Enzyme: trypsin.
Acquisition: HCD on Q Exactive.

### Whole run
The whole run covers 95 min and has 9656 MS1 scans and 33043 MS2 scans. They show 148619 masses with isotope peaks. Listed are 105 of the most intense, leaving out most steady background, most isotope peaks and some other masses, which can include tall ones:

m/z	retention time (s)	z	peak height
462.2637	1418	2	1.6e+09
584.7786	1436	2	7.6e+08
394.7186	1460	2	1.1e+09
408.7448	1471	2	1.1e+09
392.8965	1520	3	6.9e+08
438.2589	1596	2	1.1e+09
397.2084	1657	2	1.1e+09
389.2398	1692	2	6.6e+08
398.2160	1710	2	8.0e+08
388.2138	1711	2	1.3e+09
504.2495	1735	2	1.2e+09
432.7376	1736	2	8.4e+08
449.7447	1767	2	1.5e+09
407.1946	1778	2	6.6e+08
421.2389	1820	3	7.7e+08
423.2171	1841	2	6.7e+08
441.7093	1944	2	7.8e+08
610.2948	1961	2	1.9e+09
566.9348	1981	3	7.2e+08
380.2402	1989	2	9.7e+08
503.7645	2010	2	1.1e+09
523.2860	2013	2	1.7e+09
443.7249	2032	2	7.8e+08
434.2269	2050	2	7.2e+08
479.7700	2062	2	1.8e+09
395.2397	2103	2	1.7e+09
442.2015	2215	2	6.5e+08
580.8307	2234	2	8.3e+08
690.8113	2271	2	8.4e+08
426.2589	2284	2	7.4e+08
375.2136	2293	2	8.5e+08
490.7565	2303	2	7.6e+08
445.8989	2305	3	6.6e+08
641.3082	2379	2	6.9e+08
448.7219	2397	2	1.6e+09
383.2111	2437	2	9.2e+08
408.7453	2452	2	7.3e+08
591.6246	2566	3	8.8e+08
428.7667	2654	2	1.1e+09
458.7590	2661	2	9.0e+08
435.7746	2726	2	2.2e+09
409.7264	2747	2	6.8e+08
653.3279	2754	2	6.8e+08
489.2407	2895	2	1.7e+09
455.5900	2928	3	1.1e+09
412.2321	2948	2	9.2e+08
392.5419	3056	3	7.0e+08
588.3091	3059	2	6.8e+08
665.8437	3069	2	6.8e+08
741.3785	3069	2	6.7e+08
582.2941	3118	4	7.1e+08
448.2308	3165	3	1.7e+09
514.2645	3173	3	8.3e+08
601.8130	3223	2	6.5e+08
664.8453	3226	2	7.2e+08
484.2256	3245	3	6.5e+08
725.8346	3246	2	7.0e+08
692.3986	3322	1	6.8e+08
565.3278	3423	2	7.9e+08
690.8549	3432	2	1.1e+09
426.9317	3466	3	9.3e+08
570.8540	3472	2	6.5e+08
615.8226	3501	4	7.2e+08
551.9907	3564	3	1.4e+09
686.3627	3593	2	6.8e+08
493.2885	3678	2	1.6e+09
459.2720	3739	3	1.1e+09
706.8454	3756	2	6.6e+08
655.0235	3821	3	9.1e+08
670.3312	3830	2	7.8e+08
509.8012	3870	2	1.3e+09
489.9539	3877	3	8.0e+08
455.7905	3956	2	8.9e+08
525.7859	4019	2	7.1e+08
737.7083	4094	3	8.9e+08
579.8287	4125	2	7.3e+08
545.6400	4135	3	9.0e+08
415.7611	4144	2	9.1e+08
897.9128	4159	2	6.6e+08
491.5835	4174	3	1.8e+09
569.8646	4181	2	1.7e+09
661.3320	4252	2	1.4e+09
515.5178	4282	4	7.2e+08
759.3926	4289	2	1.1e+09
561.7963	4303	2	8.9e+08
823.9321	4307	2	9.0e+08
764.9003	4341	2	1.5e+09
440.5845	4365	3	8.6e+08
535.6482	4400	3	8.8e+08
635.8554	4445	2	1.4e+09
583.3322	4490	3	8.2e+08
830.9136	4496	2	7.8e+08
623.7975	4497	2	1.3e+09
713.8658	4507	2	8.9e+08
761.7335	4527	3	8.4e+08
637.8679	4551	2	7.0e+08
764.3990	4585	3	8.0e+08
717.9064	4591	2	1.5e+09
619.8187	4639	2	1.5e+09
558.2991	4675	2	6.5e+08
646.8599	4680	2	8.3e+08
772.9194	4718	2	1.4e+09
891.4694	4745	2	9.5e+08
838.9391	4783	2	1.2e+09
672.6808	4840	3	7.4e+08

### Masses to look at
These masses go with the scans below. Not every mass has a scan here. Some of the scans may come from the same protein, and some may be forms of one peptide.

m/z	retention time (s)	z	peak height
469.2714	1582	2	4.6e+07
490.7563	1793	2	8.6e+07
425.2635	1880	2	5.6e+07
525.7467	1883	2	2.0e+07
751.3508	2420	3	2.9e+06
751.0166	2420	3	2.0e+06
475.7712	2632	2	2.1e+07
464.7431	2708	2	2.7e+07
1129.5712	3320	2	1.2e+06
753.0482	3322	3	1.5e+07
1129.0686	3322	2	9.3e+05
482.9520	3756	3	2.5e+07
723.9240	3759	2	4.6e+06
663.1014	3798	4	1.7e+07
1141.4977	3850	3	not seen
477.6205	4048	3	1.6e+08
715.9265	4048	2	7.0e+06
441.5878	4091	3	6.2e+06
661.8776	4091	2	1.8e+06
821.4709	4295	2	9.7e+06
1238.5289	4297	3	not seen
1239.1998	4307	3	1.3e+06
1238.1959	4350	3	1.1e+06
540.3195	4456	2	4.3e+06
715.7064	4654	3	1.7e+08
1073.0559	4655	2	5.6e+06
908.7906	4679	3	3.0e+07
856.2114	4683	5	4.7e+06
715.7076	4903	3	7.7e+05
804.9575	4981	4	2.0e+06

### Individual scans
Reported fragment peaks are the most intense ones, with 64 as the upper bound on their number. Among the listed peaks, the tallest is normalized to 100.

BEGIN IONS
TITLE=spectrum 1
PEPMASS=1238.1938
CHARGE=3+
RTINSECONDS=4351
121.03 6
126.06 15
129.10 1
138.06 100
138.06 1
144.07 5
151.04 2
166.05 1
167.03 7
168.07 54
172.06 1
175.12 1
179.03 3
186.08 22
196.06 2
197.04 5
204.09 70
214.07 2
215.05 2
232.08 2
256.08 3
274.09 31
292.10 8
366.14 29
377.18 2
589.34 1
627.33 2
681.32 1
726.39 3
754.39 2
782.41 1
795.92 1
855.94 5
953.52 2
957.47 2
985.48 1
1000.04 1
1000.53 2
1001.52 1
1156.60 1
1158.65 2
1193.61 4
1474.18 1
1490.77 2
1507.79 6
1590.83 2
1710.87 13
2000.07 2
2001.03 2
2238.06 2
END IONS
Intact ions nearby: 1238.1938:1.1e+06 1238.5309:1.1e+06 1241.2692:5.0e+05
Interpreted peaks: 129.10 [y1-H2O] | 138.06 [oxonium HexNAc fragment] | 144.07 [oxonium HexNAc fragment] | 168.07 [oxonium HexNAc-2H2O] | 186.08 [oxonium HexNAc-H2O] | 204.09 [oxonium HexNAc] | 274.09 [oxonium NeuAc-H2O] | 292.10 [oxonium NeuAc] | 366.14 [oxonium HexHexNAc] | 377.18 [b3] | 627.33 [b5] | 726.39 [b6] | 754.39 [Y0^2] | 782.41 [y7] | 855.94 [Y1^2] | 953.52 [b8] | 957.47 [Y2^2] | 1000.53 [y9-H2O] | 1001.52 [y9-NH3] | 1507.79 [Y0] | 1710.87 [Y1] | 2238.06 [Y4]
Top hit: TFQIHVN[Glycan:HexNAc4Hex5NeuAc2]ISYTGK (prob. 0.90)

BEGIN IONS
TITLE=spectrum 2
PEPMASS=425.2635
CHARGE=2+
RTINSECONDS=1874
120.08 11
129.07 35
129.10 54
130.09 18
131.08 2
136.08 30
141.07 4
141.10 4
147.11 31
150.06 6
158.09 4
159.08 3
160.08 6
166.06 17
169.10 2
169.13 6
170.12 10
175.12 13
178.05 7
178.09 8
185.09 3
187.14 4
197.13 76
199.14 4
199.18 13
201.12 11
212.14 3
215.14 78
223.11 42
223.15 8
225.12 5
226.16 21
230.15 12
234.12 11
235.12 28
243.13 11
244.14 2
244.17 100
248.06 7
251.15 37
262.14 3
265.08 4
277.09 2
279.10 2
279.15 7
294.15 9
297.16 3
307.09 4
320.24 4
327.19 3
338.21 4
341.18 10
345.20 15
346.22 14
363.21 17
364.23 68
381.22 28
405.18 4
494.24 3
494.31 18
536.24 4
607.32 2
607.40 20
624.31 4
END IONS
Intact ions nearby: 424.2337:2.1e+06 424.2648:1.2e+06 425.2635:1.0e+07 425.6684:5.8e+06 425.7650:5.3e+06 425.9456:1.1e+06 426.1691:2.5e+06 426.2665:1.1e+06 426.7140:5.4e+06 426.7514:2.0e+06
Interpreted peaks: 129.10 [y1-H2O] | 130.09 [y1-NH3] | 147.11 [y1] | 215.14 [a2] | 225.12 [b2-H2O] | 226.16 [y2-H2O] | 243.13 [b2] | 244.17 [y2] | 338.21 [b3-H2O] | 363.21 [y3-H2O] | 364.23 [int IIH] | 381.22 [y3] | 494.31 [y4] | 607.40 [y5]
Top hit: EIIIHPK (prob. 0.90)

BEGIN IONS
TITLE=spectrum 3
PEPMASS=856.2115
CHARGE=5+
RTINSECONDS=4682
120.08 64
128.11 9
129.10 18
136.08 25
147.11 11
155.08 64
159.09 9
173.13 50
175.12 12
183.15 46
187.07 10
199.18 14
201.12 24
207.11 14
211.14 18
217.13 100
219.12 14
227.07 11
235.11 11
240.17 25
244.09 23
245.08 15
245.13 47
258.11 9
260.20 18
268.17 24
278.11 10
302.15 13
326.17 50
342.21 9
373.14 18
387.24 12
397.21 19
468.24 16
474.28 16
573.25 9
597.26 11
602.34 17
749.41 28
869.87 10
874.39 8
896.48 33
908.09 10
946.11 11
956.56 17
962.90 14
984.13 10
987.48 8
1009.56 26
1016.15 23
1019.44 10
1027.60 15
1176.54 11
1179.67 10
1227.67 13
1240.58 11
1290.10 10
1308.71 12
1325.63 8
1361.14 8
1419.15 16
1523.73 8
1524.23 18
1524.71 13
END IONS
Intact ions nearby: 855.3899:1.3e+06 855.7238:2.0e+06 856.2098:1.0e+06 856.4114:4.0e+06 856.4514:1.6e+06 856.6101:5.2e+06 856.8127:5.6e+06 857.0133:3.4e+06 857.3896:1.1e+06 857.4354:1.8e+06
Interpreted peaks: 120.08 [Imm-F] | 129.10 [y1-H2O] | 147.11 [y1] | 173.13 [a2] | 201.12 [b2] | 258.11 [int DAA] | 268.17 [int PGI] | 302.15 [int FPG] | 326.17 [int PLD] | 373.14 [int QDE] | 397.21 [int PLDA] | 468.24 [int PLDAA] | 474.28 [y4] | 573.25 [b5] | 602.34 [y5] | 749.41 [y6] | 874.39 [b8] | 896.48 [y7] | 946.11 [y24^3] | 987.48 [b9] | 1009.56 [y8] | 1016.15 [y26^3] | 1179.67 [y10] | 1240.58 [y20^2] | 1290.10 [y21^2] | 1308.71 [y11] | 1325.63 [y22^2] | 1361.14 [y23^2] | 1419.15 [b25-NH3^2] | 1523.73 [y26^2] | 1524.23 [y26^2 M+1]
Top hit: SLQDEFPGIPFPLDAAVEC[Carbamidomethyl]HRGEC[Carbamidomethyl]QDEGILFFQGNRK (prob. 0.99)

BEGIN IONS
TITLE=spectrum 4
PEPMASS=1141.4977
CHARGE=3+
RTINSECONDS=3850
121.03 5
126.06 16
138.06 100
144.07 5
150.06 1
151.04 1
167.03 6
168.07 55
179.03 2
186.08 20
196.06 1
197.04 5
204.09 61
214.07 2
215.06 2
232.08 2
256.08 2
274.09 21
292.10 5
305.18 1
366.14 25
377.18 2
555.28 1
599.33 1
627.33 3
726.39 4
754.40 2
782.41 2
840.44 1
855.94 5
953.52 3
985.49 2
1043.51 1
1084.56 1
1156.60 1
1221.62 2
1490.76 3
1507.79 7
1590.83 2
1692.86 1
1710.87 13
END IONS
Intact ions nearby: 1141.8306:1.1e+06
Interpreted peaks: 138.06 [oxonium HexNAc fragment] | 144.07 [oxonium HexNAc fragment] | 168.07 [oxonium HexNAc-2H2O] | 186.08 [oxonium HexNAc-H2O] | 204.09 [oxonium HexNAc] | 274.09 [oxonium NeuAc-H2O] | 292.10 [oxonium NeuAc] | 305.18 [y3] | 366.14 [oxonium HexHexNAc] | 377.18 [b3] | 555.28 [y5] | 599.33 [a5] | 627.33 [b5] | 726.39 [b6] | 754.40 [Y0^2] | 782.41 [y7] | 840.44 [b7] | 855.94 [Y1^2] | 953.52 [b8] | 1507.79 [Y0] | 1710.87 [Y1]
Top hit: TFQIHVN[Glycan:HexNAc4Hex5NeuAc1]ISYTGK picked at isotope +1 (prob. 0.90)

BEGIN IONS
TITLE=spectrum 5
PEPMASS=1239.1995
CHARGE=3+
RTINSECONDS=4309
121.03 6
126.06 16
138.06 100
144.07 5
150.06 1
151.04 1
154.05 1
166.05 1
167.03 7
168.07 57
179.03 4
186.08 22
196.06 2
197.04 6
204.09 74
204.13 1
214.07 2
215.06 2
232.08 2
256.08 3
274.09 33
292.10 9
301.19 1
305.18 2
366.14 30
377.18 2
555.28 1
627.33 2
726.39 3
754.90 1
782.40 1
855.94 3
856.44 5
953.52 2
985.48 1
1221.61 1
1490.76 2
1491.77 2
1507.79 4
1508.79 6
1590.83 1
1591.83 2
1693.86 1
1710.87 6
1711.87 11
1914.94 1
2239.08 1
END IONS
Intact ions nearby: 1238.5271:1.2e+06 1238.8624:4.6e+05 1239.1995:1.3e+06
Interpreted peaks: 138.06 [oxonium HexNAc fragment] | 144.07 [oxonium HexNAc fragment] | 168.07 [oxonium HexNAc-2H2O] | 186.08 [oxonium HexNAc-H2O] | 204.09 [oxonium HexNAc] | 204.13 [y2] | 274.09 [oxonium NeuAc-H2O] | 292.10 [oxonium NeuAc] | 305.18 [y3] | 366.14 [oxonium HexHexNAc] | 377.18 [b3] | 555.28 [y5] | 627.33 [b5] | 726.39 [b6] | 782.40 [y7] | 855.94 [Y1^2] | 856.44 [Y1^2 M+1] | 953.52 [b8] | 1507.79 [Y0] | 1508.79 [Y0 M+1] | 1710.87 [Y1] | 1711.87 [Y1 M+1]
Top hit: TFQIHVNISYTGK, glycosylated (about 2206 Da of glycan, composition uncertain), taking the precursor as the M+2 isotope peak (prob. 0.90)

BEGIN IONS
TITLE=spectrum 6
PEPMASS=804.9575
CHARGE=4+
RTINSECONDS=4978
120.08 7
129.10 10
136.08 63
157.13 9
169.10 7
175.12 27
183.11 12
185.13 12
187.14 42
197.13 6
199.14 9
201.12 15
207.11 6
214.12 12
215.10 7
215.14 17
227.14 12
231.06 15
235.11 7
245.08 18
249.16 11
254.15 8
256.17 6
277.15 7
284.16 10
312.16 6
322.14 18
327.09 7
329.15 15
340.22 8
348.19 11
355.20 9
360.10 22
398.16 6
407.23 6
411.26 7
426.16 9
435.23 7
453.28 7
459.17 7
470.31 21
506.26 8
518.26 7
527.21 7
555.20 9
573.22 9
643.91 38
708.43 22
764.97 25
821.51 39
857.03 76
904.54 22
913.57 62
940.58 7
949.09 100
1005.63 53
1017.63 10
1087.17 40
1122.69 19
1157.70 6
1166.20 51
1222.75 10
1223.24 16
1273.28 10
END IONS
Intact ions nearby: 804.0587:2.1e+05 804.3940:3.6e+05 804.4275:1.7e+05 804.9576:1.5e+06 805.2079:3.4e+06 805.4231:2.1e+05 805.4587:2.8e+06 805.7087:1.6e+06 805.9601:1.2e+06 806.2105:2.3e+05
Interpreted peaks: 136.08 [Imm-Y] | 157.13 [int IA-CO] | 175.12 [y1] | 183.11 [int VT-H2O] | 185.13 [int IA] | 187.14 [int TL-CO] | 197.13 [int PV] | 199.14 [int VV] | 201.12 [int VT] | 207.11 [int AY-CO] | 214.12 [b3] | 215.10 [int VD] | 215.14 [int TL] | 231.06 [int DD] | 235.11 [int AY] | 245.08 [int DE] | 249.16 [int YI-CO] | 256.17 [int AIA] | 277.15 [int YI] | 322.14 [int SAY] | 329.15 [b4] | 348.19 [int AYI] | 360.10 [int DDE] | 411.26 [int LPVT] | 426.16 [b5-H2O] | 435.23 [int LSAY] | 453.28 [y4-NH3] | 459.17 [int VDDE] | 470.31 [y4] | 555.20 [b6-H2O] | 573.22 [b6] | 643.91 [y11^2] | 764.97 [y13^2] | 821.51 [y14^2] | 857.03 [y15^2] | 904.54 [y8] | 913.57 [y16^2] | 940.58 [y17-NH3^2] | 949.09 [y17^2] | 1005.63 [y18^2] | 1017.63 [y9] | 1087.17 [y19^2] | 1122.69 [y20^2] | 1166.20 [y21^2] | 1222.75 [y22^2]
Top hit: GGVDDEVTLSAYIAIALLEIRLPVTHPVVR (prob. 0.99)

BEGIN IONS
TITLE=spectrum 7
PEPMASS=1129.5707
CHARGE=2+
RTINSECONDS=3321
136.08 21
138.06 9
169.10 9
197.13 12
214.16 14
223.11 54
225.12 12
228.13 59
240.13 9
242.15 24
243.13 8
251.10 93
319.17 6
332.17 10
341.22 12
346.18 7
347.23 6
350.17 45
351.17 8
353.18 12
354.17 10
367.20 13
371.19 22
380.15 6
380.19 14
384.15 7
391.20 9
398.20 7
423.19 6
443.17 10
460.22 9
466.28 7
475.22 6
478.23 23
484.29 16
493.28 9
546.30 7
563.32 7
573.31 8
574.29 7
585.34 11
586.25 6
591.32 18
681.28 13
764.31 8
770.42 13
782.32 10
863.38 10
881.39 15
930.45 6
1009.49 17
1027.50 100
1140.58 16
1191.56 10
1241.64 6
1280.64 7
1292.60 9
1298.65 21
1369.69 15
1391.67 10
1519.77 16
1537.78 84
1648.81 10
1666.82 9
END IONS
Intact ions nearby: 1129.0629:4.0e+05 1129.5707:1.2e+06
Interpreted peaks: 136.08 [Imm-Y] | 169.10 [int PA] | 214.16 [int QL-CO] | 223.11 [a2] | 225.12 [int LE-H2O] | 228.13 [int VQ] | 240.13 [int PAA] | 242.15 [int QL] | 243.13 [int LE] | 251.10 [b2] | 341.22 [int VQL] | 347.23 [y3] | 350.17 [b3] | 353.18 [int QLE-H2O] | 371.19 [int QLE] | 391.20 [int YVQ] | 398.20 [int PAAGT] | 443.17 [int PC[Carbamidomethyl]GQ] | 460.22 [b4-H2O] | 466.28 [y4-H2O] | 478.23 [b4] | 484.29 [y4] | 563.32 [a5] | 573.31 [b5-H2O] | 574.29 [b5-NH3] | 585.34 [y5] | 591.32 [b5] | 681.28 [int PC[Carbamidomethyl]GQTH] | 770.42 [y7] | 930.45 [y8] | 1009.49 [y9-H2O] | 1027.50 [y9] | 1140.58 [y10] | 1241.64 [y11] | 1280.64 [y12-H2O] | 1298.65 [y12] | 1369.69 [y13] | 1519.77 [y15-H2O] | 1537.78 [y15] | 1648.81 [y16-H2O] | 1666.82 [y16]
Top hit: SYVQLEPAAGTLPC[Carbamidomethyl]GQTHTVK picked at isotope +1 (prob. 0.99)

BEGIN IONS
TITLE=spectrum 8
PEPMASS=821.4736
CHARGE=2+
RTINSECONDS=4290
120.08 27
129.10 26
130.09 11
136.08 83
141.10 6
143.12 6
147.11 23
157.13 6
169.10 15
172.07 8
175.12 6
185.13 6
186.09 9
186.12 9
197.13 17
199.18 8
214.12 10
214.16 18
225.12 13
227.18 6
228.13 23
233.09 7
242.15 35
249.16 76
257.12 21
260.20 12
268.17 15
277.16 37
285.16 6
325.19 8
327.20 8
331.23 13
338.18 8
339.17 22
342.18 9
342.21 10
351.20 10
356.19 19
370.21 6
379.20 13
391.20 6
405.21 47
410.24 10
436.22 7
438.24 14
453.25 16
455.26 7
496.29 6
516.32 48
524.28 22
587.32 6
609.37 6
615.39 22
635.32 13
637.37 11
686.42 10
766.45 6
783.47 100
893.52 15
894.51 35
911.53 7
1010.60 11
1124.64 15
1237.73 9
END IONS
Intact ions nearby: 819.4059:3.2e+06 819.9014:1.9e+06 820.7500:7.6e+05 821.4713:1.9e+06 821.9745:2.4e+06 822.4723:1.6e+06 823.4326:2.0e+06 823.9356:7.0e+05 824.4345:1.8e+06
Interpreted peaks: 129.10 [y1-H2O] | 130.09 [y1-NH3] | 136.08 [Imm-Y] | 141.10 [int PA-CO] | 147.11 [y1] | 157.13 [int AL-CO] | 169.10 [int PA] | 185.13 [int AL] | 186.09 [int GQ] | 186.12 [int NV-CO] | 214.12 [int NV] | 214.16 [int LQ-CO] | 228.13 [int LN] | 242.15 [int LQ] | 249.16 [a2] | 257.12 [int GQA] | 260.20 [y2] | 268.17 [int PAV] | 277.16 [b2] | 285.16 [int VGQ] | 325.19 [int VQP] | 327.20 [int LNV] | 331.23 [y3] | 342.18 [int NVQ] | 356.19 [int QLN] | 370.21 [int GQAL] | 405.21 [b3] | 453.25 [int PAVGQ] | 455.26 [int QLNV] | 516.32 [y5] | 524.28 [int PAVGQA] | 615.39 [y6] | 686.42 [y7] | 766.45 [y8-NH3] | 783.47 [y8] | 894.51 [y9-NH3] | 911.53 [y9] | 1010.60 [y10] | 1124.64 [y11] | 1237.73 [y12]
Top hit: YLQLNVQPAVGQALK (prob. 0.99)

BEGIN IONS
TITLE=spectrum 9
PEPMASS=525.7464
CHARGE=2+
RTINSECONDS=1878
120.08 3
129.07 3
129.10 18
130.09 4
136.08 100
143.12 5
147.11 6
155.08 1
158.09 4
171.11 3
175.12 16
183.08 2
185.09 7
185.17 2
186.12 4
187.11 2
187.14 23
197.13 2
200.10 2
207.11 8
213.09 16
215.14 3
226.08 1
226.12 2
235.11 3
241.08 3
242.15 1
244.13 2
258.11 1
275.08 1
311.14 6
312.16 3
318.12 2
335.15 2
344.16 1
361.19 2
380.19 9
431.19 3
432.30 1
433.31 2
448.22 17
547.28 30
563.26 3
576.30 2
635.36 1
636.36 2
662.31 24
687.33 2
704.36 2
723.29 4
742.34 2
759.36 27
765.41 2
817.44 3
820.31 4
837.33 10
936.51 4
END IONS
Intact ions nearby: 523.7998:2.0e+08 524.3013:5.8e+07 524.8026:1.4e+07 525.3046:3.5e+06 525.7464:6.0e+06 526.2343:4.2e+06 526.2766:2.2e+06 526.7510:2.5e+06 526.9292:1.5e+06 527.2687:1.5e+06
Interpreted peaks: 129.07 [b2] | 136.08 [Imm-Y] | 158.09 [y1-NH3] | 175.12 [y1] | 185.09 [int PD-CO] | 187.11 [int VS] | 213.09 [int PD] | 226.12 [int VSG-H2O] | 244.13 [int VSG] | 312.16 [int PDV] | 344.16 [y3-NH3] | 361.19 [y3] | 380.19 [y7^2] | 431.19 [y4-NH3] | 448.22 [y4] | 547.28 [y5] | 662.31 [y6] | 742.34 [y7-NH3] | 759.36 [y7]
Top hit: AGYPDVSGER (prob. 0.99)

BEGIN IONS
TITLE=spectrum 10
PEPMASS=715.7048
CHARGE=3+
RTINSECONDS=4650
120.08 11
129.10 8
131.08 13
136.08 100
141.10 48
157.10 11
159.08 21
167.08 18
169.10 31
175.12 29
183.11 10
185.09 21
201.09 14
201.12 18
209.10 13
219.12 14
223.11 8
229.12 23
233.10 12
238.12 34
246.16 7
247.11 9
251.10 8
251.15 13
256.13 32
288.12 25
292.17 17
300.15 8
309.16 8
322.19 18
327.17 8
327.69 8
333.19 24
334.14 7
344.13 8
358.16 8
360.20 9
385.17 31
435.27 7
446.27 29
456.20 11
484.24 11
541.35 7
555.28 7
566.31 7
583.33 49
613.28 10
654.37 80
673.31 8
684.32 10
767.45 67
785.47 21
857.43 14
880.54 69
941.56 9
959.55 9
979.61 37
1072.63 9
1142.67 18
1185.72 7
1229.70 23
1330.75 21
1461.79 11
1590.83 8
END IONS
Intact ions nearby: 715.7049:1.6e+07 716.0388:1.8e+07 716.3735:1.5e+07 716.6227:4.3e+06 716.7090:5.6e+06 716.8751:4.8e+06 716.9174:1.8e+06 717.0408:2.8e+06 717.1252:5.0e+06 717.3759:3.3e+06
Interpreted peaks: 131.08 [int SA-CO] | 136.08 [Imm-Y] | 141.10 [a2] | 157.10 [int PS-CO] | 159.08 [int SA] | 167.08 [int PS-H2O] | 169.10 [b2] | 175.12 [y1] | 183.11 [int LS-H2O] | 185.09 [int PS] | 201.09 [int AE] | 201.12 [int LS] | 209.10 [int AH] | 223.11 [int SY-CO] | 229.12 [int EV] | 233.10 [int MT] | 238.12 [b3-H2O] | 246.16 [y2] | 251.10 [int SY] | 251.15 [int HL] | 256.13 [b3] | 288.12 [int SAE] | 292.17 [y5^2] | 300.15 [int AEV] | 309.16 [b4-H2O] | 322.19 [int LAH] | 327.17 [b4] | 327.69 [y6^2] | 333.19 [y3] | 358.16 [int EVE] | 385.17 [int PSAE] | 435.27 [int LLAH] | 446.27 [y4] | 484.24 [int PSAEV] | 555.28 [b6] | 566.31 [y5-NH3] | 583.33 [y5] | 613.28 [int PSAEVE] | 654.37 [y6] | 684.32 [b7] | 767.45 [y7] | 880.54 [y8] | 979.61 [y9] | 1142.67 [y10] | 1229.70 [y11] | 1330.75 [y12] | 1461.79 [y13] | 1590.83 [y14]
Top hit: APSAEVEMTSYVLLAHLSAR (prob. 0.99)

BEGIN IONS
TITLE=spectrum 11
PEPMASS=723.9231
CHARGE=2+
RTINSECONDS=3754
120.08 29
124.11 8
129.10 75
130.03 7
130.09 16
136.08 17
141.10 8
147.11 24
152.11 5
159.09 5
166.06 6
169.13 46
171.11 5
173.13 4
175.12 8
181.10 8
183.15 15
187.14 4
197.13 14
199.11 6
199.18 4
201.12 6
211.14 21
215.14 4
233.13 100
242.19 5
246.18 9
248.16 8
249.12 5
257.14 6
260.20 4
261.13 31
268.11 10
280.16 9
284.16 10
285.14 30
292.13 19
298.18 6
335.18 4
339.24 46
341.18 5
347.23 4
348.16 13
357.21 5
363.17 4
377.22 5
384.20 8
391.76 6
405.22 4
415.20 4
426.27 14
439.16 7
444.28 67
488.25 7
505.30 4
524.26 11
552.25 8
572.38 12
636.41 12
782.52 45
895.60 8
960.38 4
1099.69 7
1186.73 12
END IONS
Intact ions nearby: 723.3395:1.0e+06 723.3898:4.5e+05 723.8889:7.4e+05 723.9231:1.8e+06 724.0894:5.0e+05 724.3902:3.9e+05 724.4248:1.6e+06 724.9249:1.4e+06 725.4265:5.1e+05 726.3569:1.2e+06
Interpreted peaks: 120.08 [Imm-F] | 129.10 [y1-H2O] | 130.09 [y1-NH3] | 147.11 [y1] | 171.11 [int PT-CO] | 173.13 [int IS-CO] | 181.10 [int PT-H2O] | 183.15 [int IP-CO] | 197.13 [b2-CH4SO] | 199.11 [int PT] | 201.12 [int IS] | 211.14 [int IP] | 233.13 [a2] | 242.19 [int LK] | 246.18 [y2] | 261.13 [b2] | 280.16 [int PTV-H2O] | 284.16 [b3-CH4SO] | 292.13 [int SGF] | 298.18 [int PTV] | 339.24 [int PLK] | 341.18 [b4-CH4SO] | 347.23 [y3] | 348.16 [b3] | 391.76 [y7^2] | 405.22 [int ISGF] | 426.27 [y4-H2O] | 444.28 [y4] | 488.25 [b5-CH4SO] | 524.26 [a5] | 552.25 [b5] | 572.38 [y5] | 636.41 [int PLKPTV] | 782.52 [y7] | 895.60 [y8] | 1099.69 [y10] | 1186.73 [y11]
Top hit: M[Oxidation]ISGFIPLKPTVK (prob. 0.99)

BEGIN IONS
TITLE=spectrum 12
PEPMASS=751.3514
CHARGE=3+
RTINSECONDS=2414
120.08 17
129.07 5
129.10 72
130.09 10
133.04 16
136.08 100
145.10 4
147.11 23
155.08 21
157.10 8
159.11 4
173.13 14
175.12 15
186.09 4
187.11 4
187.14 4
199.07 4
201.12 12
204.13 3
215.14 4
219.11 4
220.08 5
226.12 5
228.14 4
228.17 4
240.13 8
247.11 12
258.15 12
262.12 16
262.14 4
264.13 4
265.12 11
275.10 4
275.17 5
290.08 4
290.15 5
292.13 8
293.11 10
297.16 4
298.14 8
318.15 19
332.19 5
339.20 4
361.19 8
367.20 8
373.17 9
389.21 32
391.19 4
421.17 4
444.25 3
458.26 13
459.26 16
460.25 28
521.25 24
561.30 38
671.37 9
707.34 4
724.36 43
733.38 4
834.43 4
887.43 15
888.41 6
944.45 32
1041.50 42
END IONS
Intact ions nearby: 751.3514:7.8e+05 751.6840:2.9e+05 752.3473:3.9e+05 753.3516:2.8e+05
Interpreted peaks: 129.07 [int AG] | 129.10 [y1-H2O] | 130.09 [y1-NH3] | 133.04 [Imm-C(cam)] | 136.08 [Imm-Y] | 147.11 [y1] | 155.08 [int PG] | 159.11 [int SV-CO] | 186.09 [int GQ] | 187.11 [int SV] | 228.14 [int VQ] | 228.17 [b2] | 247.11 [int YT-H2O] | 258.15 [y2-NH3] | 264.13 [int QY-CO] | 265.12 [int YT] | 275.10 [int YE-H2O] | 275.17 [y2] | 290.08 [int EC[Carbamidomethyl]] | 292.13 [int QY] | 293.11 [int YE] | 318.15 [int PGY] | 332.19 [y3] | 339.20 [b3-H2O] | 389.21 [y4] | 421.17 [int QYE] | 444.25 [b4] | 460.25 [y5] | 521.25 [y10^2] | 561.30 [y6] | 671.37 [b6] | 724.36 [y7] | 834.43 [b7] | 887.43 [y8] | 944.45 [y9] | 1041.50 [y10]
Top hit: VKESVQYEC[Carbamidomethyl]SPGYYTAGGQK picked at isotope +1 (prob. 0.99)

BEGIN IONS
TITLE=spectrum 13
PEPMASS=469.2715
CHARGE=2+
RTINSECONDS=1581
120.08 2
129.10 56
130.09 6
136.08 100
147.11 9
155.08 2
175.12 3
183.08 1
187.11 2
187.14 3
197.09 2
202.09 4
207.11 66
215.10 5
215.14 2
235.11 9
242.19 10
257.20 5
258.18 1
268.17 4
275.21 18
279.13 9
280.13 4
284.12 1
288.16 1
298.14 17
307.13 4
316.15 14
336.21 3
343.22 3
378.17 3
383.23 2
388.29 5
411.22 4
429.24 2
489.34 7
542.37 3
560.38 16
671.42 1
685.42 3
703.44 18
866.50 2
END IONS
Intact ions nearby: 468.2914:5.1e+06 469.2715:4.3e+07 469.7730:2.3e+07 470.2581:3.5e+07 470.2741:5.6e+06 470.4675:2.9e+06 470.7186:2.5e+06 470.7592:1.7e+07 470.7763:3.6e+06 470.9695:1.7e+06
Interpreted peaks: 129.10 [y1-H2O] | 130.09 [y1-NH3] | 136.08 [Imm-Y] | 147.11 [y1] | 187.11 [int E[Methyl]A-CO] | 187.14 [int TL-CO] | 197.09 [int E[Methyl]A-H2O] | 207.11 [a2] | 215.10 [int E[Methyl]A] | 215.14 [int TL] | 235.11 [b2] | 242.19 [int LK] | 257.20 [y2-H2O] | 258.18 [y2-NH3] | 275.21 [y2] | 279.13 [int YE[Methyl]-CO] | 298.14 [int E[Methyl]AT-H2O] | 307.13 [int YE[Methyl]] | 316.15 [int E[Methyl]AT] | 343.22 [y6-H2O^2] | 378.17 [b3] | 388.29 [y3] | 429.24 [int E[Methyl]ATL] | 489.34 [y4] | 542.37 [y5-H2O] | 560.38 [y5] | 685.42 [y6-H2O] | 703.44 [y6] | 866.50 [y7]
Top hit: AYE[Methyl]ATLKK (prob. 0.90)

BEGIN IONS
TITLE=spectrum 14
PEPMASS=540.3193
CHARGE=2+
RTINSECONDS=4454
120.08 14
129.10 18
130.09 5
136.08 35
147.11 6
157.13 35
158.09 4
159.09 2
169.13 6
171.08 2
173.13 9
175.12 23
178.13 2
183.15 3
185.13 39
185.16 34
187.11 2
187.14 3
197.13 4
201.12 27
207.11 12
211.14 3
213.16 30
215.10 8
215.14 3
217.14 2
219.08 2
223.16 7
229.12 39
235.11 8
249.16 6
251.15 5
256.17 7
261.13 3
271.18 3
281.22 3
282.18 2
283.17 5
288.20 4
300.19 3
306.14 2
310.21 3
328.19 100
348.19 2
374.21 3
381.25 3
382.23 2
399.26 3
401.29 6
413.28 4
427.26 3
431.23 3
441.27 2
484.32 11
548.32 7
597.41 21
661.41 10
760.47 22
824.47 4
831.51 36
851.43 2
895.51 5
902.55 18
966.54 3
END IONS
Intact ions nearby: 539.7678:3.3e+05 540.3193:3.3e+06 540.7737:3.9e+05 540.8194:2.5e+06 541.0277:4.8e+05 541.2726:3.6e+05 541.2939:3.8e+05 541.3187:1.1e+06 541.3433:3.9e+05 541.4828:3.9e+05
Interpreted peaks: 136.08 [Imm-Y] | 157.13 [a2] | 158.09 [y1-NH3] | 175.12 [y1] | 185.13 [b2] | 256.17 [b3] | 271.18 [y2-NH3] | 288.20 [y2] | 306.14 [int AAY] | 348.19 [int AYL] | 374.21 [int LM[Oxidation]L] | 401.29 [y3] | 484.32 [y4-CH4SO] | 548.32 [y4] | 597.41 [y5-CH4SO] | 661.41 [y5] | 760.47 [y6-CH4SO] | 824.47 [y6] | 831.51 [y7-CH4SO] | 895.51 [y7] | 902.55 [y8-CH4SO] | 966.54 [y8]
Top hit: LAAYLM[Oxidation]LIR (prob. 0.99)

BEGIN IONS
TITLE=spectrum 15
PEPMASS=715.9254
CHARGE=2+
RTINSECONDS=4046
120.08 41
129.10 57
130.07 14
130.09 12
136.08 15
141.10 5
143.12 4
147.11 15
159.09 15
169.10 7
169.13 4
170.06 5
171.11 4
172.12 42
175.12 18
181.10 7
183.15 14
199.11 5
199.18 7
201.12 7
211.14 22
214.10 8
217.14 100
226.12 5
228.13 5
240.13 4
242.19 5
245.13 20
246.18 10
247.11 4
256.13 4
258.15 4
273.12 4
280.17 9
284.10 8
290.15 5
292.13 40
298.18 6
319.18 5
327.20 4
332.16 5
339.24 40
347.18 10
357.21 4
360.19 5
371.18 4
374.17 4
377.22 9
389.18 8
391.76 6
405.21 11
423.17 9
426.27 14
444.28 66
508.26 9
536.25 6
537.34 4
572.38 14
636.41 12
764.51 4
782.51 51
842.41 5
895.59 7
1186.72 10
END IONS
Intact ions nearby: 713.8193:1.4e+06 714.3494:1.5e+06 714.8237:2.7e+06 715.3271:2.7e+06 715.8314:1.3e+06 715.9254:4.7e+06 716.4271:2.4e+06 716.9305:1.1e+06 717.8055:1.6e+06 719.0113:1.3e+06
Relative to scan 11, this peptide measures about 16.00 Da lighter. Recurring here: that scan's y1, y2, y4, y5, y7, y7^2, y8 and y11. Moved by the same mass: that scan's b2 to 245.13, b3 to 332.16, b5 to 536.25.
Interpreted peaks: 120.08 [Imm-F] | 129.10 [y1-H2O] | 130.09 [y1-NH3] | 147.11 [y1] | 171.11 [int PT-CO] | 181.10 [int PT-H2O] | 183.15 [int IP-CO] | 199.11 [int PT] | 201.12 [int IS] | 211.14 [int IP] | 217.14 [a2] | 240.13 [int ISG-H2O] | 242.19 [int LK] | 245.13 [b2] | 246.18 [y2] | 258.15 [int ISG] | 280.17 [int PTV-H2O] | 292.13 [int SGF] | 298.18 [int PTV] | 327.20 [int KPT] | 332.16 [b3] | 339.24 [int PLK] | 371.18 [b4-H2O] | 389.18 [b4] | 391.76 [y7^2] | 405.21 [int ISGF] | 426.27 [y4-H2O] | 444.28 [y4] | 508.26 [a5] | 536.25 [b5] | 537.34 [int PLKPT] | 572.38 [y5] | 636.41 [int PLKPTV] | 764.51 [y7-H2O] | 782.51 [y7] | 895.59 [y8] | 1186.72 [y11]
Top hit: MISGFIPLKPTVK (prob. 0.99)

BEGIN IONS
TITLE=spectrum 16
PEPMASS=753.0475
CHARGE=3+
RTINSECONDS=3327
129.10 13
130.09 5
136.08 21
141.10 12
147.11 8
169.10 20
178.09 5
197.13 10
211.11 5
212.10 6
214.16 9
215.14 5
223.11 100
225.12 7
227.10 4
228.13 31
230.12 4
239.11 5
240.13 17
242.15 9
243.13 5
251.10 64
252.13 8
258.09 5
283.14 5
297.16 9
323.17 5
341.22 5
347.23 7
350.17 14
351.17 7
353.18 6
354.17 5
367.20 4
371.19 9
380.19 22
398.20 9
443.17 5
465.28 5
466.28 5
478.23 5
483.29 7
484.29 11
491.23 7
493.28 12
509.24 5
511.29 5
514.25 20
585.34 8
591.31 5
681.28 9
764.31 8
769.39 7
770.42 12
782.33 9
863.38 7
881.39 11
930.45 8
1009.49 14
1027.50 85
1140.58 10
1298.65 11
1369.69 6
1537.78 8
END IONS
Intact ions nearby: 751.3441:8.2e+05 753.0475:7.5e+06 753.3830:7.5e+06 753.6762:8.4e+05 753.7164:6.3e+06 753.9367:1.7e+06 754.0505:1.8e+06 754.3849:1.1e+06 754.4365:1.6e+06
Interpreted peaks: 129.10 [y1-H2O] | 130.09 [y1-NH3] | 136.08 [Imm-Y] | 141.10 [int PA-CO] | 147.11 [y1] | 169.10 [int PA] | 197.13 [int TL-H2O] | 212.10 [int QT-H2O] | 214.16 [int QL-CO] | 215.14 [int TL] | 223.11 [a2] | 225.12 [int LE-H2O] | 227.10 [int EP] | 228.13 [int VQ] | 230.12 [int QT] | 239.11 [int TH] | 240.13 [int PAA] | 242.15 [int QL] | 243.13 [int LE] | 251.10 [b2] | 258.09 [int PC[Carbamidomethyl]] | 297.16 [int PAAG] | 341.22 [int VQL] | 347.23 [y3] | 350.17 [b3] | 353.18 [int QLE-H2O] | 371.19 [int QLE] | 398.20 [int PAAGT] | 443.17 [int PC[Carbamidomethyl]GQ] | 466.28 [y4-H2O] | 478.23 [b4] | 484.29 [y4] | 511.29 [int PAAGTL] | 514.25 [y9^2] | 585.34 [y5] | 591.31 [b5] | 681.28 [int PC[Carbamidomethyl]GQTH] | 769.39 [y15^2] | 770.42 [y7] | 930.45 [y8] | 1009.49 [y9-H2O] | 1027.50 [y9] | 1140.58 [y10] | 1298.65 [y12] | 1369.69 [y13] | 1537.78 [y15]
Top hit: SYVQLEPAAGTLPC[Carbamidomethyl]GQTHTVK (prob. 0.99)

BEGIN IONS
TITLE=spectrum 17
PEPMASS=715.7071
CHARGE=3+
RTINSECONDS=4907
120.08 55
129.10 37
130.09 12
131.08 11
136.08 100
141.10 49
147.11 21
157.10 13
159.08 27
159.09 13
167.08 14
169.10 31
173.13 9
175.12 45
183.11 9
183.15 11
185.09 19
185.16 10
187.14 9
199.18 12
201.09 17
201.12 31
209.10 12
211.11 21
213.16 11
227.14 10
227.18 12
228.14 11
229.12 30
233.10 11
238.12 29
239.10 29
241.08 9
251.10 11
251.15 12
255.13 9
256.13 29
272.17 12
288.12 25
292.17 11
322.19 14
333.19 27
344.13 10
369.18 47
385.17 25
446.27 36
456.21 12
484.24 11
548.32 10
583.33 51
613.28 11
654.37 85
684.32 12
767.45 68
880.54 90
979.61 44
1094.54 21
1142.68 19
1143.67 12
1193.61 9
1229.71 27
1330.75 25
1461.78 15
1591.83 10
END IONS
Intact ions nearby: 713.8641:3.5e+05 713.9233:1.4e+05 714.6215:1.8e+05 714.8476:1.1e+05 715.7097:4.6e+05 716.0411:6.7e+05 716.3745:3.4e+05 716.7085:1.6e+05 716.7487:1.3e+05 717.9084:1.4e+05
The same precursor as scan 10, but 4 min later. Recurring here: that scan's y5^2, y6, y7, y8, y9, y11, y12 and y13.
Interpreted peaks: 131.08 [int SA-CO] | 136.08 [Imm-Y] | 141.10 [a2] | 157.10 [int PS-CO] | 159.08 [int SA] | 167.08 [int PS-H2O] | 169.10 [b2] | 173.13 [int LS-CO] | 175.12 [y1] | 183.11 [int LS-H2O] | 185.09 [int PS] | 185.16 [int VL-CO] | 199.18 [int LL-CO] | 201.09 [int AE] | 201.12 [int LS] | 209.10 [int AH] | 211.11 [int EV-H2O] | 213.16 [int VL] | 227.18 [int LL] | 228.14 [a3] | 229.12 [int EV] | 233.10 [int MT] | 238.12 [b3-H2O] | 251.10 [int SY] | 251.15 [int HL] | 256.13 [b3] | 288.12 [int SAE] | 292.17 [y5^2] | 322.19 [int LAH] | 333.19 [y3] | 385.17 [int PSAE] | 446.27 [y4] | 456.21 [b5] | 484.24 [int PSAEV] | 583.33 [y5] | 613.28 [int PSAEVE] | 654.37 [y6] | 684.32 [b7] | 767.45 [y7] | 880.54 [y8] | 979.61 [y9] | 1229.71 [y11] | 1330.75 [y12] | 1461.78 [y13]
Top hit: APSAEVEMTSYVLLAHLSAR (prob. 0.99)

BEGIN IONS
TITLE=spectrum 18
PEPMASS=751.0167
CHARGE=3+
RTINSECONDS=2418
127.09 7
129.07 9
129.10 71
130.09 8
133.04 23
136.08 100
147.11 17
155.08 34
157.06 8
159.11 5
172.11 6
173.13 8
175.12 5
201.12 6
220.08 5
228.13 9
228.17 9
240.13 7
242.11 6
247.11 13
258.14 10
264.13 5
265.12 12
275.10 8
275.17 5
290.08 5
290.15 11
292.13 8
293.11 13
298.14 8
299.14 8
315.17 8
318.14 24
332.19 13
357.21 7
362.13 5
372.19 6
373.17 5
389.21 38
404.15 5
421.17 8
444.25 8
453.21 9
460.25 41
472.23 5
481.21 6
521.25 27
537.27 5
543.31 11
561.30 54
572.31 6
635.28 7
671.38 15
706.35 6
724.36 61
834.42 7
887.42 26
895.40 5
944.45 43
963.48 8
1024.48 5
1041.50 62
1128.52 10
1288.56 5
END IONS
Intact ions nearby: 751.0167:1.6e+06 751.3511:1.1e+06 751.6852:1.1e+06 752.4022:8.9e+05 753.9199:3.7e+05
Interpreted peaks: 127.09 [int PG-CO] | 129.07 [int AG] | 129.10 [y1-H2O] | 130.09 [y1-NH3] | 133.04 [Imm-C(cam)] | 136.08 [Imm-Y] | 147.11 [y1] | 155.08 [int PG] | 228.13 [int VQ] | 228.17 [b2] | 242.11 [int SPG] | 247.11 [int YT-H2O] | 258.14 [y2-NH3] | 264.13 [int QY-CO] | 265.12 [int YT] | 275.10 [int YE-H2O] | 275.17 [y2] | 290.08 [int EC[Carbamidomethyl]] | 292.13 [int QY] | 293.11 [int YE] | 315.17 [y3-NH3] | 318.14 [int PGY] | 332.19 [y3] | 357.21 [b3] | 372.19 [y4-NH3] | 389.21 [y4] | 421.17 [int QYE] | 460.25 [y5] | 481.21 [int PGYY] | 521.25 [y10^2] | 543.31 [b5] | 561.30 [y6] | 671.38 [b6] | 706.35 [y7-H2O] | 724.36 [y7] | 887.42 [y8] | 895.40 [y16-H2O^2] | 944.45 [y9] | 963.48 [b8] | 1024.48 [y10-NH3] | 1041.50 [y10] | 1128.52 [y11] | 1288.56 [y12]
Top hit: VKESVQYEC[Carbamidomethyl]SPGYYTAGGQK (prob. 0.99)

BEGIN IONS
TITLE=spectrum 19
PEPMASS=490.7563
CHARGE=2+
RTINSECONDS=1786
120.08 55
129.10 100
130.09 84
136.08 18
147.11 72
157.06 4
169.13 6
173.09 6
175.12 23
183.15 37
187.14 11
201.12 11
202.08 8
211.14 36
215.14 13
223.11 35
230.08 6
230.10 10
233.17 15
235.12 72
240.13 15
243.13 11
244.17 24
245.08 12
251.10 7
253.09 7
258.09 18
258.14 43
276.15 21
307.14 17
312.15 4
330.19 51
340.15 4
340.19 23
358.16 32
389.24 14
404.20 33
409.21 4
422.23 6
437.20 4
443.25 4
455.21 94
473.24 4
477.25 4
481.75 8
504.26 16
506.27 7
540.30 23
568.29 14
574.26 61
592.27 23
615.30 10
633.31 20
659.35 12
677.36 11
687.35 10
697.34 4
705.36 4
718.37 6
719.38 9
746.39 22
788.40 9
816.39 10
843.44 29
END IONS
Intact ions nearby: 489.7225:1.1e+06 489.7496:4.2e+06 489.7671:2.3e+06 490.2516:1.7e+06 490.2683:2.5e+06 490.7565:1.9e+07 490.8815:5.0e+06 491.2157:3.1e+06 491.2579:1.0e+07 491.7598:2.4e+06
Interpreted peaks: 129.10 [y1-H2O] | 130.09 [y1-NH3] | 147.11 [y1] | 183.15 [int PL-CO] | 211.14 [int PL] | 215.14 [int LE-CO] | 235.12 [b2] | 243.13 [int LE] | 245.08 [int ED] | 258.14 [y2-H2O] | 276.15 [y2] | 330.19 [b3-H2O] | 340.15 [int LED-H2O] | 340.19 [int PLE] | 358.16 [int LED] | 389.24 [y3] | 422.23 [y7^2] | 455.21 [int PLED] | 477.25 [b4] | 481.75 [prec-H2O^2] | 504.26 [y4] | 574.26 [b5-H2O] | 592.27 [b5] | 615.30 [y5-H2O] | 633.31 [y5] | 677.36 [a6] | 687.35 [b6-H2O] | 697.34 [int PLEDIE] | 705.36 [b6] | 746.39 [y6] | 816.39 [b7-H2O] | 843.44 [y7]
Top hit: HPLEDIEK (prob. 0.99)

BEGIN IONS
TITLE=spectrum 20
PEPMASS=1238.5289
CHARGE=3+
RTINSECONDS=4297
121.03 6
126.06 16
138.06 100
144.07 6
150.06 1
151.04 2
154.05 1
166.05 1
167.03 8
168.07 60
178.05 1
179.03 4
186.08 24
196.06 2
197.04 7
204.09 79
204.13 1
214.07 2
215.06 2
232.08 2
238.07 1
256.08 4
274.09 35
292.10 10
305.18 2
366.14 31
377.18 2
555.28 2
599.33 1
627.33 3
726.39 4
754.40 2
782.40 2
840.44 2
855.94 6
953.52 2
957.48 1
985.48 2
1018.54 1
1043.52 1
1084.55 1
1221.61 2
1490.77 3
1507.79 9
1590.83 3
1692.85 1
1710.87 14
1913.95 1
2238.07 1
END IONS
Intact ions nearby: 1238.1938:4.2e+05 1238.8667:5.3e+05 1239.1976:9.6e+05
Interpreted peaks: 138.06 [oxonium HexNAc fragment] | 144.07 [oxonium HexNAc fragment] | 168.07 [oxonium HexNAc-2H2O] | 186.08 [oxonium HexNAc-H2O] | 204.09 [oxonium HexNAc] | 204.13 [y2] | 274.09 [oxonium NeuAc-H2O] | 292.10 [oxonium NeuAc] | 305.18 [y3] | 366.14 [oxonium HexHexNAc] | 377.18 [b3] | 555.28 [y5] | 599.33 [a5] | 627.33 [b5] | 726.39 [b6] | 754.40 [Y0^2] | 782.40 [y7] | 840.44 [b7] | 855.94 [Y1^2] | 953.52 [b8] | 957.48 [Y2^2] | 1018.54 [y9] | 1507.79 [Y0] | 1710.87 [Y1] | 1913.95 [Y2] | 2238.07 [Y4]
Top hit: TFQIHVN[Glycan:HexNAc4Hex5NeuAc2]ISYTGK picked at isotope +1 (prob. 0.90)

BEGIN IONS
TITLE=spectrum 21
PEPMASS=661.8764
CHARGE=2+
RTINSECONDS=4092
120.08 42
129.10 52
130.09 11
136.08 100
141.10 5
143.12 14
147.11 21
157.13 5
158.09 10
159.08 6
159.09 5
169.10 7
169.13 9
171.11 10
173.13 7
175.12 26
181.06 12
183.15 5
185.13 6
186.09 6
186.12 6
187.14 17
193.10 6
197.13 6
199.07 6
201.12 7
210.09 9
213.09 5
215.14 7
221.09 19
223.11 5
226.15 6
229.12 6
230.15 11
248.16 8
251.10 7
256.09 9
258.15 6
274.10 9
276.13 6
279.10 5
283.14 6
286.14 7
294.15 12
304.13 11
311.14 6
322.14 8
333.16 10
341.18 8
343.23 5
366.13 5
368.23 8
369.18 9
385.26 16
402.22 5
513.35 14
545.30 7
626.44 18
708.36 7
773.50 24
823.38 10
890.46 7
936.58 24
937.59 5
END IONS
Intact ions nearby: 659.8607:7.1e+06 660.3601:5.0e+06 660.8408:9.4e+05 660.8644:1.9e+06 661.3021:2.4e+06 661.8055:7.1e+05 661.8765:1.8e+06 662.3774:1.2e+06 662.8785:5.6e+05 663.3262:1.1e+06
Interpreted peaks: 120.08 [Imm-F] | 136.08 [Imm-Y] | 143.12 [int GL-CO] | 158.09 [y1-NH3] | 171.11 [int GL] | 175.12 [y1] | 199.07 [b2-H2O] | 226.15 [int KP] | 256.09 [b3-H2O] | 258.15 [int SGL] | 283.14 [int YF-CO] | 311.14 [int YF] | 368.23 [y3-NH3] | 369.18 [b4-H2O] | 385.26 [y3] | 513.35 [y4] | 626.44 [y5] | 773.50 [y6] | 936.58 [y7]
Top hit: ESGLYFLKPLR (prob. 0.99)

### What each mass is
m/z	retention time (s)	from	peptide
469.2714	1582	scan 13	AYE[Methyl]ATLKK
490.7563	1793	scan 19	HPLEDIEK
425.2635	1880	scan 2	EIIIHPK
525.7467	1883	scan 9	AGYPDVSGER
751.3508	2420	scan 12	VKESVQYEC[Carbamidomethyl]SPGYYTAGGQK picked at isotope +1
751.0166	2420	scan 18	VKESVQYEC[Carbamidomethyl]SPGYYTAGGQK
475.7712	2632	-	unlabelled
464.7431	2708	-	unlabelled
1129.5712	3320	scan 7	SYVQLEPAAGTLPC[Carbamidomethyl]GQTHTVK picked at isotope +1
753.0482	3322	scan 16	SYVQLEPAAGTLPC[Carbamidomethyl]GQTHTVK
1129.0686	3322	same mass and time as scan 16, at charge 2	SYVQLEPAAGTLPC[Carbamidomethyl]GQTHTVK
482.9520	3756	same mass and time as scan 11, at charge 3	M[Oxidation]ISGFIPLKPTVK
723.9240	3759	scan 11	M[Oxidation]ISGFIPLKPTVK
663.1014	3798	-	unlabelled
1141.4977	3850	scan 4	TFQIHVN[Glycan:HexNAc4Hex5NeuAc1]ISYTGK picked at isotope +1
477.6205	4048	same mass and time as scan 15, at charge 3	MISGFIPLKPTVK
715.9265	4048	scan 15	MISGFIPLKPTVK
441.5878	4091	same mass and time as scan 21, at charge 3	ESGLYFLKPLR
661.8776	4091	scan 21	ESGLYFLKPLR
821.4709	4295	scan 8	YLQLNVQPAVGQALK
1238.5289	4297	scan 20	TFQIHVN[Glycan:HexNAc4Hex5NeuAc2]ISYTGK picked at isotope +1
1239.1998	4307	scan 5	TFQIHVNISYTGK with an N-glycan of about 2206 Da, composition not settled, taking the precursor as the M+2 isotope peak
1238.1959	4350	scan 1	TFQIHVN[Glycan:HexNAc4Hex5NeuAc2]ISYTGK
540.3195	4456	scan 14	LAAYLM[Oxidation]LIR
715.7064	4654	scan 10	APSAEVEMTSYVLLAHLSAR
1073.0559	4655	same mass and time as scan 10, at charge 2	APSAEVEMTSYVLLAHLSAR
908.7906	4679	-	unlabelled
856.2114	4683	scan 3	SLQDEFPGIPFPLDAAVEC[Carbamidomethyl]HRGEC[Carbamidomethyl]QDEGILFFQGNRK
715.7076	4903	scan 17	APSAEVEMTSYVLLAHLSAR
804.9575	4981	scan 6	GGVDDEVTLSAYIAIALLEIRLPVTHPVVR